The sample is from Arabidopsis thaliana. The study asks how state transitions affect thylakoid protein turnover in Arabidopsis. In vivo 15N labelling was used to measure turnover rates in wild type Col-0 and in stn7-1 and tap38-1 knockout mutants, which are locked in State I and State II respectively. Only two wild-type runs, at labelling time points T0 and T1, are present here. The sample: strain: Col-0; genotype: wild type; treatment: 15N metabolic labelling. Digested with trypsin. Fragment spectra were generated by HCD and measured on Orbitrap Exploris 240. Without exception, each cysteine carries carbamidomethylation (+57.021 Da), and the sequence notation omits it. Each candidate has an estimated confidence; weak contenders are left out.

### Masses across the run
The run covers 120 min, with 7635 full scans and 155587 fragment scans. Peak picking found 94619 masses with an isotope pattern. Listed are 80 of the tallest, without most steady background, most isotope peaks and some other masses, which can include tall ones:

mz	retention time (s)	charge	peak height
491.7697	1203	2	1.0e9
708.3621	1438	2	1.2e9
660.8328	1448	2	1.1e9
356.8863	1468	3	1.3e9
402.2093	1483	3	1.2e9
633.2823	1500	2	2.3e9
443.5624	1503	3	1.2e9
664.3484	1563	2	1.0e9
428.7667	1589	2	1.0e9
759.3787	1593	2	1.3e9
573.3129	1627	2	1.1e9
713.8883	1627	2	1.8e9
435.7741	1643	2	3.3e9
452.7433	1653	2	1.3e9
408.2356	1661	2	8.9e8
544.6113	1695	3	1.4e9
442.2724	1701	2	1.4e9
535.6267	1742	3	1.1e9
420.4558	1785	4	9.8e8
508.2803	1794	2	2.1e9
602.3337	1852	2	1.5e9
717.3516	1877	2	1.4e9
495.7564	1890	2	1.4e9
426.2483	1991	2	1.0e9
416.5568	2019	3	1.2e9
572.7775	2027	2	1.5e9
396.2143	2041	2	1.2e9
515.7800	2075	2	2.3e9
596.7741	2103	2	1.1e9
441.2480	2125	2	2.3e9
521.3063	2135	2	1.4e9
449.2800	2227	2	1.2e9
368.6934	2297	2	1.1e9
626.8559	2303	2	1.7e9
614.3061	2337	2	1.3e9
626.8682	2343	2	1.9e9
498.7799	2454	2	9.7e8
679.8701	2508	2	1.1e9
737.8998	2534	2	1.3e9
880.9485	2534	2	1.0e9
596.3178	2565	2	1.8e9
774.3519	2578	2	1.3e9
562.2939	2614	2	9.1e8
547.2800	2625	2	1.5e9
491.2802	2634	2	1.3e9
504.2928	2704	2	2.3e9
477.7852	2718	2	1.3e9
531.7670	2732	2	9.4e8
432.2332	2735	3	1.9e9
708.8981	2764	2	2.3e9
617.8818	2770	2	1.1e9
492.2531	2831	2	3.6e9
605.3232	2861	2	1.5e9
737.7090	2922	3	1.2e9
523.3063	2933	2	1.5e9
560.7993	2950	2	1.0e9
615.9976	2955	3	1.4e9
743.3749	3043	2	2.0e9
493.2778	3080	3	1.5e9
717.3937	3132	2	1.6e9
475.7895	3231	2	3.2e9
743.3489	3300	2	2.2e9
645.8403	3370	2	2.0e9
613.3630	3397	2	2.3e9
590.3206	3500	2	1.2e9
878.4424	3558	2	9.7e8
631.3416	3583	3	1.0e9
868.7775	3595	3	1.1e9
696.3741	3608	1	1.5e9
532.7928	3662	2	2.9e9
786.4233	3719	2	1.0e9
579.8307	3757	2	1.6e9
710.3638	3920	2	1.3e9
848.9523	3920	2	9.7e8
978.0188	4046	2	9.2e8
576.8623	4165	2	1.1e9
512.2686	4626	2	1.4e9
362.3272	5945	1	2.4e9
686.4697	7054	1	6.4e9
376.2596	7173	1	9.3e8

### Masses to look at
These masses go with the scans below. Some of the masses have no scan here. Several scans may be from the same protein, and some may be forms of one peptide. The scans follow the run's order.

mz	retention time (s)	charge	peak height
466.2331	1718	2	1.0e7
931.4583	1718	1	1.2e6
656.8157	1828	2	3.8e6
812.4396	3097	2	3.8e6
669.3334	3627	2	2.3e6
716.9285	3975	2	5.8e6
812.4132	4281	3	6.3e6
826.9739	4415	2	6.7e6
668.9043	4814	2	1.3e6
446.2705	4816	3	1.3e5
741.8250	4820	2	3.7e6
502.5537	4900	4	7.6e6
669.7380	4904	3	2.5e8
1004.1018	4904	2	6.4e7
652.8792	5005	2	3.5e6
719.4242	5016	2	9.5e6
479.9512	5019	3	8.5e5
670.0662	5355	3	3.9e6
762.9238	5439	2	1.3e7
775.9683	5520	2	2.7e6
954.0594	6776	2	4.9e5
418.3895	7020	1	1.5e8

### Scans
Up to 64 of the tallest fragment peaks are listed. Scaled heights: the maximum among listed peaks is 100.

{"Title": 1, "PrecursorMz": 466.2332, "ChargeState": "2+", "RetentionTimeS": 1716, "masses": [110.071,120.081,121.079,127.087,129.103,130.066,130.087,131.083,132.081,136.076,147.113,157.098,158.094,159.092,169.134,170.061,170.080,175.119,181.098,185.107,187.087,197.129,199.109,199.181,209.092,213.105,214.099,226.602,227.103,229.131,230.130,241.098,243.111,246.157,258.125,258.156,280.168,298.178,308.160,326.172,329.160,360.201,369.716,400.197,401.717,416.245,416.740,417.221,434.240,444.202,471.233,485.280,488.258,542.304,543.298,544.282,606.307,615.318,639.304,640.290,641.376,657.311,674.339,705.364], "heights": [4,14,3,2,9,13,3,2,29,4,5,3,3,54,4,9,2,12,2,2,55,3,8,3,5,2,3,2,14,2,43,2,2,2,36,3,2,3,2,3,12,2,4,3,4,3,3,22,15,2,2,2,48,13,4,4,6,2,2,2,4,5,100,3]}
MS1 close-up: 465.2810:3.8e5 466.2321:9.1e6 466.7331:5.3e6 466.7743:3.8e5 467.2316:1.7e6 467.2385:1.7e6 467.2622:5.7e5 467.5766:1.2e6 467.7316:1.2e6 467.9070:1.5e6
Fragment assignments:
m/z 175.12: y1
m/z 246.16: y2
m/z 360.20: y3
m/z 417.22: y4
m/z 488.26: y5
m/z 674.34: y6
m/z 258.13: b2
m/z 444.20: b3
m/z 158.09: y1-NH3
m/z 229.13: y2-NH3
m/z 400.20: y4-NH3
m/z 471.23: y5-NH3
m/z 657.31: y6-NH3
m/z 329.16: y6-NH3++
m/z 230.13: a2
m/z 243.11: internal-AGN
m/z 159.09: W immonium
Candidate: AWWAGNAR (very high)
Source protein: Photosystem II CP43 reaction center protein (psbC, P56778)

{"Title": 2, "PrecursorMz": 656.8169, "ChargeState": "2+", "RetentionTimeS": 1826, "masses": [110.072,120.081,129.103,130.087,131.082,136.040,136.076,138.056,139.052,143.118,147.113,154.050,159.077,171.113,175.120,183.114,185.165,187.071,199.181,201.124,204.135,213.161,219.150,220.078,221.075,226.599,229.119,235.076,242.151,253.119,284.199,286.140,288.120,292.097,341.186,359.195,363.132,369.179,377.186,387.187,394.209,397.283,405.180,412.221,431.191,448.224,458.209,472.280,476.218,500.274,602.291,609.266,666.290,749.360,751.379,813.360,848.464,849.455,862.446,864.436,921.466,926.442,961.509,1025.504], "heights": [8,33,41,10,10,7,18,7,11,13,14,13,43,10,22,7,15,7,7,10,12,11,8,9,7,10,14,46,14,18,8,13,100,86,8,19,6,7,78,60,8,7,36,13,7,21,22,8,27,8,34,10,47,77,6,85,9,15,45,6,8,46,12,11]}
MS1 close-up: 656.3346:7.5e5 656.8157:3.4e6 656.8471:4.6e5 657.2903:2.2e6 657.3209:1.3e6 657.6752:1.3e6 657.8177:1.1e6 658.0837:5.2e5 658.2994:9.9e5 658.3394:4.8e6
Fragment assignments:
m/z 175.12: y1
m/z 609.27: y5
m/z 666.29: y6
m/z 813.36: y7
m/z 926.44: y8
m/z 1025.50: y9
m/z 159.08: b2
m/z 288.12: b3
m/z 387.19: b4
m/z 500.27: b5
m/z 602.29: y6-CH4SO
m/z 749.36: y7-CH4SO
m/z 862.45: y8-CH4SO
m/z 961.51: y9-CH4SO
m/z 369.18: b4-H2O
m/z 131.08: a2
m/z 359.20: a4
m/z 472.28: a5
m/z 286.14: internal-GEV
m/z 120.08: F immonium
Candidate: TGEVIFGGETM[Oxidation]R (very high)
Source protein: Photosystem II CP43 reaction center protein (psbC, P56778)

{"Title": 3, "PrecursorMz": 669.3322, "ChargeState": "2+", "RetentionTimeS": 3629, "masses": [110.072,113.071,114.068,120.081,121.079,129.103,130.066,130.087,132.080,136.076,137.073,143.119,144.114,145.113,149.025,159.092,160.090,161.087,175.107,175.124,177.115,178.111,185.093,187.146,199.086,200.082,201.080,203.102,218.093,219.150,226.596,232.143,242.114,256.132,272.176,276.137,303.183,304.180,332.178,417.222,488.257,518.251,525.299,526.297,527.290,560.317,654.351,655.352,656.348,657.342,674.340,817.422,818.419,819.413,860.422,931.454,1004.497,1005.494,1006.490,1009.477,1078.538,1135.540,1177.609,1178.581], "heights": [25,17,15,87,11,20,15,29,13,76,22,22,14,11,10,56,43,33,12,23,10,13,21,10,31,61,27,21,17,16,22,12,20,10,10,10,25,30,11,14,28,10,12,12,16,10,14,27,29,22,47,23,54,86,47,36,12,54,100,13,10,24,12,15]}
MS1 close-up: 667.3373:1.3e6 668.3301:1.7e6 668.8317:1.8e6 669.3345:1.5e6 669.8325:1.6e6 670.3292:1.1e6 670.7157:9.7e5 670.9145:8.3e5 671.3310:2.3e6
Compared with scan 1, the neutral mass is about 406.20 Da heavier. Shared peaks include scan 1's y4, y5 and y6.
Fragment assignments:
m/z 417.22: y4
m/z 488.26: y5
m/z 674.34: y6
m/z 860.42: y7
m/z 931.45: y8
m/z 1078.54: y9
m/z 1135.54: y10
m/z 203.10: b2
m/z 185.09: b2-H2O
m/z 242.11: b3-H2O
m/z 175.11: a2
m/z 276.14: internal-GFA
m/z 120.08: F immonium
m/z 159.09: W immonium
Candidate: TTGFAWWAGNAR (very high)
Source protein: Photosystem II CP43 reaction center protein (psbC, P56778)

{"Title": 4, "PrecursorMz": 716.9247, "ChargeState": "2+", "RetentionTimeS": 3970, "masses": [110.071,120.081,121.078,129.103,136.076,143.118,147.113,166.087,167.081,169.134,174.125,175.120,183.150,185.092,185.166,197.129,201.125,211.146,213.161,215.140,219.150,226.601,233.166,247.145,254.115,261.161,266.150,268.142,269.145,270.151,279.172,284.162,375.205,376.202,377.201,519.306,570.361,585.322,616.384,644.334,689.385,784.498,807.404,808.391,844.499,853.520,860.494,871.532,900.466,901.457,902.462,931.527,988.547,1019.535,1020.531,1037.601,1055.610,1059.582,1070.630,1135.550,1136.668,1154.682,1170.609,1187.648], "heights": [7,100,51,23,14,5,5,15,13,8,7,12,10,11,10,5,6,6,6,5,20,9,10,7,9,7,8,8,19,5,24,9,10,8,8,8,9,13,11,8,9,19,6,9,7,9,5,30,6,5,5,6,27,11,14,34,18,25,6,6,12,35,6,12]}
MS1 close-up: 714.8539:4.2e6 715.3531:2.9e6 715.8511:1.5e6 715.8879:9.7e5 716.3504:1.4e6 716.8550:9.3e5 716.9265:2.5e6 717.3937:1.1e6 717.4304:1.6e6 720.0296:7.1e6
Fragment assignments:
m/z 166.09: y1
m/z 279.17: y2
m/z 570.36: b5
m/z 784.50: b7
m/z 871.53: b8
m/z 1055.61: b10
m/z 1154.68: b11
m/z 261.16: y2-H2O
m/z 853.52: b8-H2O
m/z 1037.60: b10-H2O
m/z 519.31: b10-H2O++
m/z 1136.67: b11-H2O
m/z 266.15: internal-PSV-H2O
m/z 284.16: internal-PSV
m/z 120.08: F immonium
Candidate: KITNLTLSPSVIF (very high)
Source protein: Photosystem II CP43 reaction center protein (psbC, P56778)

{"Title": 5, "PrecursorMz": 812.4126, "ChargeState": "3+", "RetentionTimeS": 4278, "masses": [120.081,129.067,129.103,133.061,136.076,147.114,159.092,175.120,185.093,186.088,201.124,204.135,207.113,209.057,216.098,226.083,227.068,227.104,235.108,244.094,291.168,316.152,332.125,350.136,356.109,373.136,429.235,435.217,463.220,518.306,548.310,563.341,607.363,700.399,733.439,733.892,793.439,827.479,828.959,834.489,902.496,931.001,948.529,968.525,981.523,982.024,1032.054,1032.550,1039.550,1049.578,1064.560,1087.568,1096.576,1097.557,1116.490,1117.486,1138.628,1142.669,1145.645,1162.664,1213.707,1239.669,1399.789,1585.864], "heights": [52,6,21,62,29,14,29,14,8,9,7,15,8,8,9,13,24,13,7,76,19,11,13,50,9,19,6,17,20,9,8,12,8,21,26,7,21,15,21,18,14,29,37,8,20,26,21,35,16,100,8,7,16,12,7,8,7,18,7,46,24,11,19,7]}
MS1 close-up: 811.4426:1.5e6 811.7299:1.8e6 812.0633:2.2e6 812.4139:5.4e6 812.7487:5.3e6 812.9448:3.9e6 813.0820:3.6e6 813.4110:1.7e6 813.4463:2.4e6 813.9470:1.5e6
Fragment assignments:
m/z 147.11: y1
m/z 204.14: y2
m/z 291.17: y3
m/z 1142.67: y11
m/z 1213.71: y12
m/z 607.36: y12++
m/z 1399.79: y13
m/z 700.40: y13++
m/z 1585.86: y14
m/z 793.44: y14++
m/z 828.96: y15++
m/z 902.50: y16++
m/z 931.00: y17++
m/z 981.52: y18++
m/z 1032.05: y19++
m/z 1096.58: y20++
m/z 244.09: b2
m/z 373.14: b3
m/z 129.10: y1-H2O
m/z 1087.57: y20-H2O++
m/z 226.08: b2-H2O
m/z 227.07: b2-NH3
m/z 356.11: b3-NH3
m/z 216.10: a2
m/z 129.07: internal-AG
m/z 186.09: internal-NA
m/z 201.12: internal-LS
m/z 120.08: F immonium
m/z 159.09: W immonium
m/z 982.02: y18++ isotope
m/z 1032.55: y19++ isotope
Candidate: DQETTGFAWWAGNARLINLSGK (very high)
Source protein: Photosystem II CP43 reaction center protein (psbC, P56778)

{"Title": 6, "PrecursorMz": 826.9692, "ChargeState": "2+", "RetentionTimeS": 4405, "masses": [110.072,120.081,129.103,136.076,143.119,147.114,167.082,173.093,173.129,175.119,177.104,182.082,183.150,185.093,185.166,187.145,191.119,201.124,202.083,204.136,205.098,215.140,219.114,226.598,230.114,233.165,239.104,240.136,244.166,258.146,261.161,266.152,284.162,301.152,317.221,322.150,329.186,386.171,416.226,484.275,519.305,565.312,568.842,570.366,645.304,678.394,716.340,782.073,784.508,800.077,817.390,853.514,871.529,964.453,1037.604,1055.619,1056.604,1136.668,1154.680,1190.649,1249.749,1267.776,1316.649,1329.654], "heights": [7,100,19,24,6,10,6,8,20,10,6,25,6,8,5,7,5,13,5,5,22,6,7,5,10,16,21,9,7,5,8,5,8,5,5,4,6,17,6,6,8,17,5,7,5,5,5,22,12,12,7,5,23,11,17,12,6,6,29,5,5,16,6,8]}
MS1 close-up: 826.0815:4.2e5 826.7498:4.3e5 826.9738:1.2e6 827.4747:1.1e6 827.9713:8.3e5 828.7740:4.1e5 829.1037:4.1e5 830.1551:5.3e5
Compared with scan 4, this peptide measures about 220.09 Da heavier. Shared peaks include that scan's b5, b7, b8, b10 and b11. Moved by the same mass: scan 4's y1 to 386.17 (y3 here).
Fragment assignments:
m/z 182.08: y1
m/z 239.10: y2
m/z 386.17: y3
m/z 570.37: b5
m/z 784.51: b7
m/z 871.53: b8
m/z 1055.62: b10
m/z 1154.68: b11
m/z 1267.78: b12
m/z 853.51: b8-H2O
m/z 1037.60: b10-H2O
m/z 519.31: b10-H2O++
m/z 1136.67: b11-H2O
m/z 568.84: b11-H2O++
m/z 1249.75: b12-H2O
m/z 167.08: internal-SP-H2O
m/z 173.13: internal-LS-CO
m/z 177.10: internal-FG-CO
m/z 185.09: internal-SP
m/z 187.15: internal-IT-CO
m/z 201.12: internal-LS
m/z 205.10: internal-FG
m/z 215.14: internal-IT
m/z 233.17: internal-IF-CO
m/z 261.16: internal-IF
m/z 266.15: internal-PSV-H2O
m/z 284.16: internal-PSV
m/z 329.19: internal-ITN
m/z 120.08: F immonium
m/z 136.08: Y immonium
Candidate: KITNLTLSPSVIFGY (very high)
Source protein: Photosystem II CP43 reaction center protein (psbC, P56778)

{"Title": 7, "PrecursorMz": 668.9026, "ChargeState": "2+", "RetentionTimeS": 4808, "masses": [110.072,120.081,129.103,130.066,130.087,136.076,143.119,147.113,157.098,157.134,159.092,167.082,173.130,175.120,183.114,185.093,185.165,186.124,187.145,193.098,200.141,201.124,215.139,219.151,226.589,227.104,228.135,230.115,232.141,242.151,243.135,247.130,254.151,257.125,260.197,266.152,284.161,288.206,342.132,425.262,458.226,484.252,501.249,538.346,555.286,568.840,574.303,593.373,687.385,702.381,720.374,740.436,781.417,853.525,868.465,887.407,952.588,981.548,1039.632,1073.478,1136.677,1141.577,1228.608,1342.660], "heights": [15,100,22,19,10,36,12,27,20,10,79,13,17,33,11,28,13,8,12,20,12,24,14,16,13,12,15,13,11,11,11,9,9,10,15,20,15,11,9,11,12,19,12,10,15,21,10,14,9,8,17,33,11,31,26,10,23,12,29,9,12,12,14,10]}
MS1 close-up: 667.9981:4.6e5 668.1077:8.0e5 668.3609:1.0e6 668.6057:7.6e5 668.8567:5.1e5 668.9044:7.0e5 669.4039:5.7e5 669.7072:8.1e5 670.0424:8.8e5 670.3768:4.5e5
Fragment assignments:
m/z 147.11: y1
m/z 260.20: y2
m/z 593.37: y5
m/z 740.44: y6
m/z 853.53: y7
m/z 952.59: y8
m/z 1039.63: y9
m/z 1136.68: y10
m/z 568.84: y10++
m/z 201.12: b2
m/z 129.10: y1-H2O
m/z 130.09: y1-NH3
m/z 183.11: b2-H2O
m/z 173.13: a2
m/z 266.15: internal-PSV-H2O
m/z 284.16: internal-PSV
m/z 120.08: F immonium
m/z 136.08: Y immonium
Candidate: LSPSVIFGYLLK (very high)
Source protein: Photosystem II CP43 reaction center protein (psbC, P56778)

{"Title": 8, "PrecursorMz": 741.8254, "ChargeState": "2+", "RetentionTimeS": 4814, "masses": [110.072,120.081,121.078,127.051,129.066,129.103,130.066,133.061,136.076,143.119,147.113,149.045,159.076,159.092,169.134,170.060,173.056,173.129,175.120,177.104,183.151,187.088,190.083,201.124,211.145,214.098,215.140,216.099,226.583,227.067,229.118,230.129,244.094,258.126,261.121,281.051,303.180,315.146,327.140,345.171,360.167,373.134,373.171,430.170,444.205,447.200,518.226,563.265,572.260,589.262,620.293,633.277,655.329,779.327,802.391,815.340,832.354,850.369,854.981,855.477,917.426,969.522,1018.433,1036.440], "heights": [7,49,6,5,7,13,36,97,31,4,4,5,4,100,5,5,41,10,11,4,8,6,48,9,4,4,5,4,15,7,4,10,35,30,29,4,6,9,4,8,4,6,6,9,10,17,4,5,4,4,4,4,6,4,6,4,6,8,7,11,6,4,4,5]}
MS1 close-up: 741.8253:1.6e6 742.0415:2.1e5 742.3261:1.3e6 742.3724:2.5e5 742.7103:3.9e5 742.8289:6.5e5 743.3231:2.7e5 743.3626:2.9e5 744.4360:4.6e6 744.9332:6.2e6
Against scan 5, this peptide measures about 952.58 Da lighter. Recurring here: that scan's b2 and b3. Moved by the same mass: scan 5's y11 to 190.08 (y2 here), y12 to 261.12 (y3 here), y13 to 447.20 (y4 here), y14 to 633.28 (y5 here).
Fragment assignments:
m/z 133.06: y1
m/z 190.08: y2
m/z 261.12: y3
m/z 447.20: y4
m/z 633.28: y5
m/z 244.09: b2
m/z 373.13: b3
m/z 779.33: b7
m/z 850.37: b8
m/z 1036.44: b9
m/z 173.06: y2-NH3
m/z 430.17: y4-NH3
m/z 227.07: b2-NH3
m/z 832.35: b8-H2O
m/z 1018.43: b9-H2O
m/z 216.10: a2
m/z 129.07: internal-AG
m/z 159.08: internal-TG
m/z 230.13: internal-AW-CO
m/z 258.13: internal-AW
m/z 315.15: internal-WAG
m/z 444.21: internal-AWW
m/z 120.08: F immonium
m/z 159.09: W immonium
Candidate: DQETTGFAWWAGN (very high)
Source protein: Photosystem II CP43 reaction center protein (psbC, P56778)

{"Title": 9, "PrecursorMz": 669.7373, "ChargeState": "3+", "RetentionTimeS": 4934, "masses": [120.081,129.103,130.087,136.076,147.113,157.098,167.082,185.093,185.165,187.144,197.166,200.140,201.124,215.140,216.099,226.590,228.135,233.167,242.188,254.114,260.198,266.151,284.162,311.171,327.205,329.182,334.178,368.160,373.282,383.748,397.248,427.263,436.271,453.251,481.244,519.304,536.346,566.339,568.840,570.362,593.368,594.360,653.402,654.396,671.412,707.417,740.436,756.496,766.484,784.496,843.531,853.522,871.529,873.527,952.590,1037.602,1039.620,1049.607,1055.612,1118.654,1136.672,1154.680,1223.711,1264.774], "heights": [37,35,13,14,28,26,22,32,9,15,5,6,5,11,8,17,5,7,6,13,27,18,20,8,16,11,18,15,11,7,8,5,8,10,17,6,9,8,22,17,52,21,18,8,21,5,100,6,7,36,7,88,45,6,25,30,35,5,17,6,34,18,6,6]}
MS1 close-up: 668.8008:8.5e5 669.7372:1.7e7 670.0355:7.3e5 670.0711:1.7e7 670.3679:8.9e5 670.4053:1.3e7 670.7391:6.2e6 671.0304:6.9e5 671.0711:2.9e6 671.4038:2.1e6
Against scan 6, this peptide measures about 354.27 Da heavier. Shared peaks include that scan's b5, b7, b8, b10 and b11. Moved by the same mass: that scan's y1 to 536.35 (y4 here), y2 to 593.37 (y5 here), y3 to 740.44 (y6 here).
Fragment assignments:
m/z 147.11: y1
m/z 260.20: y2
m/z 373.28: y3
m/z 187.14: y3++
m/z 536.35: y4
m/z 593.37: y5
m/z 740.44: y6
m/z 853.52: y7
m/z 427.26: y7++
m/z 952.59: y8
m/z 1039.62: y9
m/z 1136.67: y10
m/z 568.84: y10++
m/z 1223.71: y11
m/z 242.19: b2
m/z 570.36: b5
m/z 671.41: b6
m/z 784.50: b7
m/z 871.53: b8
m/z 436.27: b8++
m/z 1055.61: b10
m/z 1154.68: b11
m/z 129.10: y1-H2O
m/z 130.09: y1-NH3
m/z 1118.65: y10-H2O
m/z 653.40: b6-H2O
m/z 327.21: b6-H2O++
m/z 766.48: b7-H2O
m/z 383.75: b7-H2O++
m/z 1037.60: b10-H2O
m/z 519.30: b10-H2O++
m/z 756.50: a7
m/z 843.53: a8
m/z 157.10: internal-SP-CO
m/z 167.08: internal-SP-H2O
m/z 185.09: internal-SP
m/z 200.14: internal-NL-CO
m/z 201.12: internal-LS
m/z 215.14: internal-IT
m/z 216.10: internal-TN
m/z 228.14: internal-NL
m/z 266.15: internal-PSV-H2O
m/z 284.16: internal-PSV
m/z 311.17: internal-ITN-H2O
m/z 329.18: internal-ITN
m/z 334.18: internal-GYL
m/z 368.16: internal-FGY
m/z 397.25: internal-PSVI
m/z 481.24: internal-IFGY
m/z 120.08: F immonium
m/z 136.08: Y immonium
Candidate: KITNLTLSPSVIFGYLLK (very high)
Source protein: Photosystem II CP43 reaction center protein (psbC, P56778)

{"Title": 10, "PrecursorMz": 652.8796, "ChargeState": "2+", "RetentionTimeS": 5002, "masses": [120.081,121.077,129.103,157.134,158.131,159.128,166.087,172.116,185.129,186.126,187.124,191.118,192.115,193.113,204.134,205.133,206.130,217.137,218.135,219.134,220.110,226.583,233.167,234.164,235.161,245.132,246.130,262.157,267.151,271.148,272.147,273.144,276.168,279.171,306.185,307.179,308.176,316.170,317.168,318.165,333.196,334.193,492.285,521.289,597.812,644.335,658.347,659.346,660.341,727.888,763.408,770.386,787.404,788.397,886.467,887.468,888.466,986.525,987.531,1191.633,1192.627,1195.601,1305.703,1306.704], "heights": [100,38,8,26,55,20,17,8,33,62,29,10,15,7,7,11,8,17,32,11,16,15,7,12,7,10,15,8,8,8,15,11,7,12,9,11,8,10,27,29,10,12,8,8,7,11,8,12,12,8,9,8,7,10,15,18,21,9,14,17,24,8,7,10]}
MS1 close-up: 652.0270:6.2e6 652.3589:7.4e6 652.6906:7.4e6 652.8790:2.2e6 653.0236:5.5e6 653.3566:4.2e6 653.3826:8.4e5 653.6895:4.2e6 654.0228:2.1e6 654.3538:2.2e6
Fragment assignments:
m/z 166.09: y1
m/z 279.17: y2
m/z 120.08: F immonium
Candidate: ITNLTLSPSVIF (low)
Source protein: Photosystem II CP43 reaction center protein (psbC, P56778), if the peptide is right

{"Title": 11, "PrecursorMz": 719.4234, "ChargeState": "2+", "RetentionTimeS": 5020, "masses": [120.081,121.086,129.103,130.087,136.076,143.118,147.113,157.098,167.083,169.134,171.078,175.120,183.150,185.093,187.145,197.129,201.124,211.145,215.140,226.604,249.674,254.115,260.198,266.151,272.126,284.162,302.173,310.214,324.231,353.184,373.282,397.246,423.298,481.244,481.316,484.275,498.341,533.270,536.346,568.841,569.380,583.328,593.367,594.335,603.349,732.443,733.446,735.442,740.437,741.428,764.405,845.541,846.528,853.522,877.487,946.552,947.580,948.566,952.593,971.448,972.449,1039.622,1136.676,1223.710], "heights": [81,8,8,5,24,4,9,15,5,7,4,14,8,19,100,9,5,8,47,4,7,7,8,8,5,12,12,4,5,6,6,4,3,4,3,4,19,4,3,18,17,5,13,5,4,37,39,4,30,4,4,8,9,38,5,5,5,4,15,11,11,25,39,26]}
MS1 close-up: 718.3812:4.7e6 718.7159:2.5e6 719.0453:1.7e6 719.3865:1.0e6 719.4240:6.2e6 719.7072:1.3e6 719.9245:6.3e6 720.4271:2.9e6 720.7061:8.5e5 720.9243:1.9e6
Against scan 7, the neutral mass is about 101.04 Da heavier. The peaks in common include that scan's y2, y5, y6, y7, y8, y9, y10 and y10++. Moved by the same mass: that scan's b2 to 302.17 (b3 here).
Fragment assignments:
m/z 147.11: y1
m/z 260.20: y2
m/z 373.28: y3
m/z 536.35: y4
m/z 593.37: y5
m/z 740.44: y6
m/z 853.52: y7
m/z 952.59: y8
m/z 1039.62: y9
m/z 1136.68: y10
m/z 568.84: y10++
m/z 1223.71: y11
m/z 215.14: b2
m/z 302.17: b3
m/z 129.10: y1-H2O
m/z 130.09: y1-NH3
m/z 603.35: y11-H2O++
m/z 197.13: b2-H2O
m/z 284.16: b3-H2O
m/z 187.15: a2
m/z 157.10: internal-SP-CO
m/z 167.08: internal-SP-H2O
m/z 185.09: internal-SP
m/z 201.12: internal-LS
m/z 254.12: internal-SPS-H2O
m/z 272.13: internal-SPS
m/z 397.25: internal-PSVI
m/z 481.24: internal-IFGY
m/z 120.08: F immonium
m/z 136.08: Y immonium
Candidate: TLSPSVIFGYLLK (very high)
Source protein: Photosystem II CP43 reaction center protein (psbC, P56778)

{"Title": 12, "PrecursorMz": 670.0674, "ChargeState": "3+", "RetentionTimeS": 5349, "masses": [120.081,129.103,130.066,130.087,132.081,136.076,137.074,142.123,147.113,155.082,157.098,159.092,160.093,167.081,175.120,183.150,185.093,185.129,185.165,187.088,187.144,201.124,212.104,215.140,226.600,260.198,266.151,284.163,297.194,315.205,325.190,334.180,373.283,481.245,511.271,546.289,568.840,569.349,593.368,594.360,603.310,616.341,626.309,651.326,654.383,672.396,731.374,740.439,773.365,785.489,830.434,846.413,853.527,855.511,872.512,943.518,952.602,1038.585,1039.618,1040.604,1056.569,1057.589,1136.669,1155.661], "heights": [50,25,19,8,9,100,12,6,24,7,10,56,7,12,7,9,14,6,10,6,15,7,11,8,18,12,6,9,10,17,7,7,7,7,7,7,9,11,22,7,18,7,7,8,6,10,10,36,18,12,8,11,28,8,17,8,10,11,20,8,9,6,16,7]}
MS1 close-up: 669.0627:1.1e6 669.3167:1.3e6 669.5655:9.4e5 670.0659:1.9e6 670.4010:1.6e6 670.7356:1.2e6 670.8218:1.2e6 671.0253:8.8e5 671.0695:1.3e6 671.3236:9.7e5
Against scan 9, the neutral mass is about 0.99 Da heavier. Recurring here: scan 9's y3++, y5, y6, y7, y8, y9, y10 and y10++. Shifted by that mass: scan 9's b6 to 672.40, b7 to 785.49, b8 to 872.51, b11 to 1155.66.
Fragment assignments:
m/z 147.11: y1
m/z 260.20: y2
m/z 373.28: y3
m/z 187.14: y3++
m/z 593.37: y5
m/z 740.44: y6
m/z 853.53: y7
m/z 952.60: y8
m/z 1039.62: y9
m/z 1136.67: y10
m/z 568.84: y10++
m/z 672.40: b6
m/z 785.49: b7
m/z 872.51: b8
m/z 1155.66: b11
m/z 129.10: y1-H2O
m/z 130.09: y1-NH3
m/z 654.38: b6-H2O
m/z 1038.59: b10-H2O
m/z 157.10: internal-SP-CO
m/z 167.08: internal-SP-H2O
m/z 185.09: internal-SP
m/z 201.12: internal-LS
m/z 215.14: internal-IT
m/z 266.15: internal-PSV-H2O
m/z 284.16: internal-PSV
m/z 334.18: internal-GYL
m/z 481.25: internal-IFGY
m/z 120.08: F immonium
m/z 136.08: Y immonium
Candidate: KITN[Deamidated]LTLSPSVIFGYLLK (high)
Source protein: Photosystem II CP43 reaction center protein (psbC, P56778)

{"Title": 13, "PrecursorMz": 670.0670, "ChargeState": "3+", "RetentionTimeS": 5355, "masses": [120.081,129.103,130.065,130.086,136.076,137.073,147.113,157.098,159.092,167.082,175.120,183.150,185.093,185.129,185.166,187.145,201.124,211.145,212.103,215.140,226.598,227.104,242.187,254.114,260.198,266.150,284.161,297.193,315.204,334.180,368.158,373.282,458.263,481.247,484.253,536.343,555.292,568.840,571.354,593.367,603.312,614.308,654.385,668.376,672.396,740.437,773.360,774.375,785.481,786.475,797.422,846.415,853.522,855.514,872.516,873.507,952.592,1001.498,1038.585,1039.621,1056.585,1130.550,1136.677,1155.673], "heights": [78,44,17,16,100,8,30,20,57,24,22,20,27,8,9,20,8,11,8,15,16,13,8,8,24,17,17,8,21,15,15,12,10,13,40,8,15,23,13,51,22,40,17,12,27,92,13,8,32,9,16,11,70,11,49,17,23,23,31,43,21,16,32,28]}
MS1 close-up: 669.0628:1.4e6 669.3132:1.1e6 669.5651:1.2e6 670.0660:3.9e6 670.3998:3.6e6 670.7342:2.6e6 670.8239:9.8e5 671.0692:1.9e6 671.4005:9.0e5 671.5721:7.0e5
Same precursor as scan 12 and at about the same time. Recurring here: scan 12's y3++, y5, y6, y7, y8, y9, y10 and y10++.
Fragment assignments:
m/z 147.11: y1
m/z 260.20: y2
m/z 373.28: y3
m/z 187.15: y3++
m/z 536.34: y4
m/z 593.37: y5
m/z 740.44: y6
m/z 853.52: y7
m/z 952.59: y8
m/z 1039.62: y9
m/z 1136.68: y10
m/z 568.84: y10++
m/z 242.19: b2
m/z 458.26: b4
m/z 672.40: b6
m/z 785.48: b7
m/z 872.52: b8
m/z 1155.67: b11
m/z 129.10: y1-H2O
m/z 130.09: y1-NH3
m/z 654.39: b6-H2O
m/z 1038.59: b10-H2O
m/z 157.10: internal-SP-CO
m/z 167.08: internal-SP-H2O
m/z 185.09: internal-SP
m/z 201.12: internal-LS
m/z 215.14: internal-IT
m/z 266.15: internal-PSV-H2O
m/z 284.16: internal-PSV
m/z 334.18: internal-GYL
m/z 481.25: internal-IFGY
m/z 120.08: F immonium
m/z 136.08: Y immonium
Candidate: KITN[Deamidated]LTLSPSVIFGYLLK (high)
Source protein: Photosystem II CP43 reaction center protein (psbC, P56778)

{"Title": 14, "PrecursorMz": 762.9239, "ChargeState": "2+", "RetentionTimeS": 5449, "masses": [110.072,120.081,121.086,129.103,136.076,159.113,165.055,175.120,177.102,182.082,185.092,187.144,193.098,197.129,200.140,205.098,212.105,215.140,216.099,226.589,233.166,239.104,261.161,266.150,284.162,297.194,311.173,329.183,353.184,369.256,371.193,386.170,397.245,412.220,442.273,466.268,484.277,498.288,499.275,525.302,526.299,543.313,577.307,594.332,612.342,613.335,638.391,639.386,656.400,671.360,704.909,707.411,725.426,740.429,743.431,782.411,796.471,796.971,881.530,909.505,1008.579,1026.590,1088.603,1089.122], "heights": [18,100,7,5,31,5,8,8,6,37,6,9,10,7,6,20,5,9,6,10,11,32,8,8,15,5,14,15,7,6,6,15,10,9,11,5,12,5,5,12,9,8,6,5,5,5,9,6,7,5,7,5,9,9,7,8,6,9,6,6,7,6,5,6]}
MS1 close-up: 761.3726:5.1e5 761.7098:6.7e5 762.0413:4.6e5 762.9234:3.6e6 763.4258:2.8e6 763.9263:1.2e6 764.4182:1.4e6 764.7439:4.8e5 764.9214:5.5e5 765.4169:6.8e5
Compared with scan 6, this peptide measures about 128.09 Da lighter. Shared peaks include scan 6's y1, y2 and y3. Shifted by that mass: scan 6's b8 to 743.43 (b7 here), b11 to 1026.59 (b10 here).
Fragment assignments:
m/z 182.08: y1
m/z 239.10: y2
m/z 386.17: y3
m/z 782.41: y7
m/z 215.14: b2
m/z 329.18: b3
m/z 543.31: b5
m/z 656.40: b6
m/z 743.43: b7
m/z 1026.59: b10
m/z 197.13: b2-H2O
m/z 311.17: b3-H2O
m/z 525.30: b5-H2O
m/z 638.39: b6-H2O
m/z 725.43: b7-H2O
m/z 909.51: b9-H2O
m/z 1008.58: b10-H2O
m/z 187.14: a2
m/z 177.10: internal-FG-CO
m/z 185.09: internal-SP
m/z 205.10: internal-FG
m/z 216.10: internal-TN
m/z 233.17: internal-IF-CO
m/z 261.16: internal-IF
m/z 266.15: internal-PSV-H2O
m/z 284.16: internal-PSV
m/z 371.19: internal-SPSV
m/z 397.25: internal-PSVI
m/z 120.08: F immonium
m/z 136.08: Y immonium
m/z 121.09: F immonium isotope
Candidate: ITNLTLSPSVIFGY (very high)
Source protein: Photosystem II CP43 reaction center protein (psbC, P56778)

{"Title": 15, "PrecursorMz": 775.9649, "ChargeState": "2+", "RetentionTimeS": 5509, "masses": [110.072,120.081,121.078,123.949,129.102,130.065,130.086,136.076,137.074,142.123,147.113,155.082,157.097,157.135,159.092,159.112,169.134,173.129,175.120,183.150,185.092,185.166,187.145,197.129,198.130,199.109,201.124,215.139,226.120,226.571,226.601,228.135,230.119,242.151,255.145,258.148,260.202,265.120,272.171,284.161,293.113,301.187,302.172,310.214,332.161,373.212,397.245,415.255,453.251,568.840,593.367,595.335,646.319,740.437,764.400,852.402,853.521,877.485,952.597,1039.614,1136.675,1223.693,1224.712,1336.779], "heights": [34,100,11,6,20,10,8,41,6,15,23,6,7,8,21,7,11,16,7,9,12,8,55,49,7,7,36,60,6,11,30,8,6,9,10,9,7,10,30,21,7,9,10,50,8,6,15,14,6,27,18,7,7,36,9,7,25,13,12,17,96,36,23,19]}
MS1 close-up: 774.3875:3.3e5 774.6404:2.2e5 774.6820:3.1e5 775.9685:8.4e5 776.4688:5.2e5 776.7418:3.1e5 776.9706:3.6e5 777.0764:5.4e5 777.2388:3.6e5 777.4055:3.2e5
Against scan 11, the neutral mass is about 113.08 Da heavier. Shared peaks include that scan's y5, y6, y7, y8, y9, y10, y10++ and y11. Moved by the same mass: that scan's b3 to 415.26 (b4 here).
Fragment assignments:
m/z 147.11: y1
m/z 260.20: y2
m/z 593.37: y5
m/z 740.44: y6
m/z 853.52: y7
m/z 952.60: y8
m/z 1039.61: y9
m/z 1136.68: y10
m/z 568.84: y10++
m/z 1223.69: y11
m/z 1336.78: y12
m/z 215.14: b2
m/z 415.26: b4
m/z 129.10: y1-H2O
m/z 130.09: y1-NH3
m/z 197.13: b2-H2O
m/z 310.21: b3-H2O
m/z 397.25: b4-H2O
m/z 187.15: a2
m/z 157.10: internal-SP-CO
m/z 173.13: internal-LS-CO
m/z 185.09: internal-SP
m/z 201.12: internal-LS
m/z 284.16: internal-PSV
m/z 302.17: internal-TLS
m/z 120.08: F immonium
m/z 136.08: Y immonium
Candidate: LTLSPSVIFGYLLK (very high)
Source protein: Photosystem II CP43 reaction center protein (psbC, P56778)

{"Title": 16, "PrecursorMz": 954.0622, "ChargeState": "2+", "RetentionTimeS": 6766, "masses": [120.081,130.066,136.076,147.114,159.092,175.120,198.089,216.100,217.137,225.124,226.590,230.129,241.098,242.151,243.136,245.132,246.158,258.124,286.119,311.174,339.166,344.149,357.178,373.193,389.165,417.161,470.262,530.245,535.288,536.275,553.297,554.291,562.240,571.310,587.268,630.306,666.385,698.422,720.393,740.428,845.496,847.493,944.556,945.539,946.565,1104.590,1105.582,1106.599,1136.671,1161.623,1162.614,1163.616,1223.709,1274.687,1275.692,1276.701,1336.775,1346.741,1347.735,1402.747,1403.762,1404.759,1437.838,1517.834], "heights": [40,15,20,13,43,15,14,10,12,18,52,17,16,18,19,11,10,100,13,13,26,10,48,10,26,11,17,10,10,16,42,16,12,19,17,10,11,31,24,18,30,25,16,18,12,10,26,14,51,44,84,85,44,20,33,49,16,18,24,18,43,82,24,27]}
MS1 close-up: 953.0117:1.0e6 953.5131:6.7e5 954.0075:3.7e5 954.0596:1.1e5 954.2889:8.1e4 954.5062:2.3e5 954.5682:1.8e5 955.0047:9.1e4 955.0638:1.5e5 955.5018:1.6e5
Compared with scan 9, the neutral mass is about 100.08 Da lighter. The peaks in common include scan 9's y1, y6, y10 and y11.
Fragment assignments:
m/z 147.11: y1
m/z 740.43: y6
m/z 1136.67: y10
m/z 1223.71: y11
m/z 1336.78: y12
m/z 1437.84: y13
m/z 243.14: b2
m/z 357.18: b3
m/z 470.26: b4
m/z 571.31: b5
m/z 225.12: b2-H2O
m/z 339.17: b3-H2O
m/z 553.30: b5-H2O
m/z 554.29: b5-NH3
m/z 666.39: b6-H2O
m/z 945.54: parent-NH3++
m/z 120.08: F immonium
m/z 136.08: Y immonium
Candidate: [Formyl]-ITNLTLSPSVIFGYLLK (high)
Source protein: Photosystem II CP43 reaction center protein (psbC, P56778)

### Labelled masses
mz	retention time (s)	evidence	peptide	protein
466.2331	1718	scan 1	AWWAGNAR	psbC
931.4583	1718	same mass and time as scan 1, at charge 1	AWWAGNAR	psbC
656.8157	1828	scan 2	TGEVIFGGETM[Oxidation]R	psbC
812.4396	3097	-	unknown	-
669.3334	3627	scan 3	TTGFAWWAGNAR	psbC
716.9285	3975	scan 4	KITNLTLSPSVIF	psbC
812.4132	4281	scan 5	DQETTGFAWWAGNARLINLSGK	psbC
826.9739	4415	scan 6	KITNLTLSPSVIFGY	psbC
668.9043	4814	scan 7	LSPSVIFGYLLK	psbC
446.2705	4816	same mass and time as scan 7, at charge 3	LSPSVIFGYLLK	psbC
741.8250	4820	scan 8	DQETTGFAWWAGN	psbC
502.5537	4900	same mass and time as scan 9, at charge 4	KITNLTLSPSVIFGYLLK	psbC
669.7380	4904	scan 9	KITNLTLSPSVIFGYLLK	psbC
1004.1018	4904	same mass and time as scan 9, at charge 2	KITNLTLSPSVIFGYLLK	psbC
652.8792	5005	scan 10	ITNLTLSPSVIF (only a guess)	psbC, if the peptide is right
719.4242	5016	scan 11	TLSPSVIFGYLLK	psbC
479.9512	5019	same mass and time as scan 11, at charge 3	TLSPSVIFGYLLK	psbC
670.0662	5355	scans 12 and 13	KITN[Deamidated]LTLSPSVIFGYLLK	psbC
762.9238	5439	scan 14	ITNLTLSPSVIFGY	psbC
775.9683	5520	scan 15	LTLSPSVIFGYLLK	psbC
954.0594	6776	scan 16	[Formyl]-ITNLTLSPSVIFGYLLK	psbC
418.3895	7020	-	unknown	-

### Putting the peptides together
- Scans 1, 2, 3, 4, 5, 6, 7, 8, 9, 11, 12, 13, 14, 15 and 16: 13 peptides of Photosystem II CP43 reaction center protein (psbC, P56778). These scans cover residues 27-48, 198-215 and 346-357 of its 473 residues. Scan 10 may belong here too.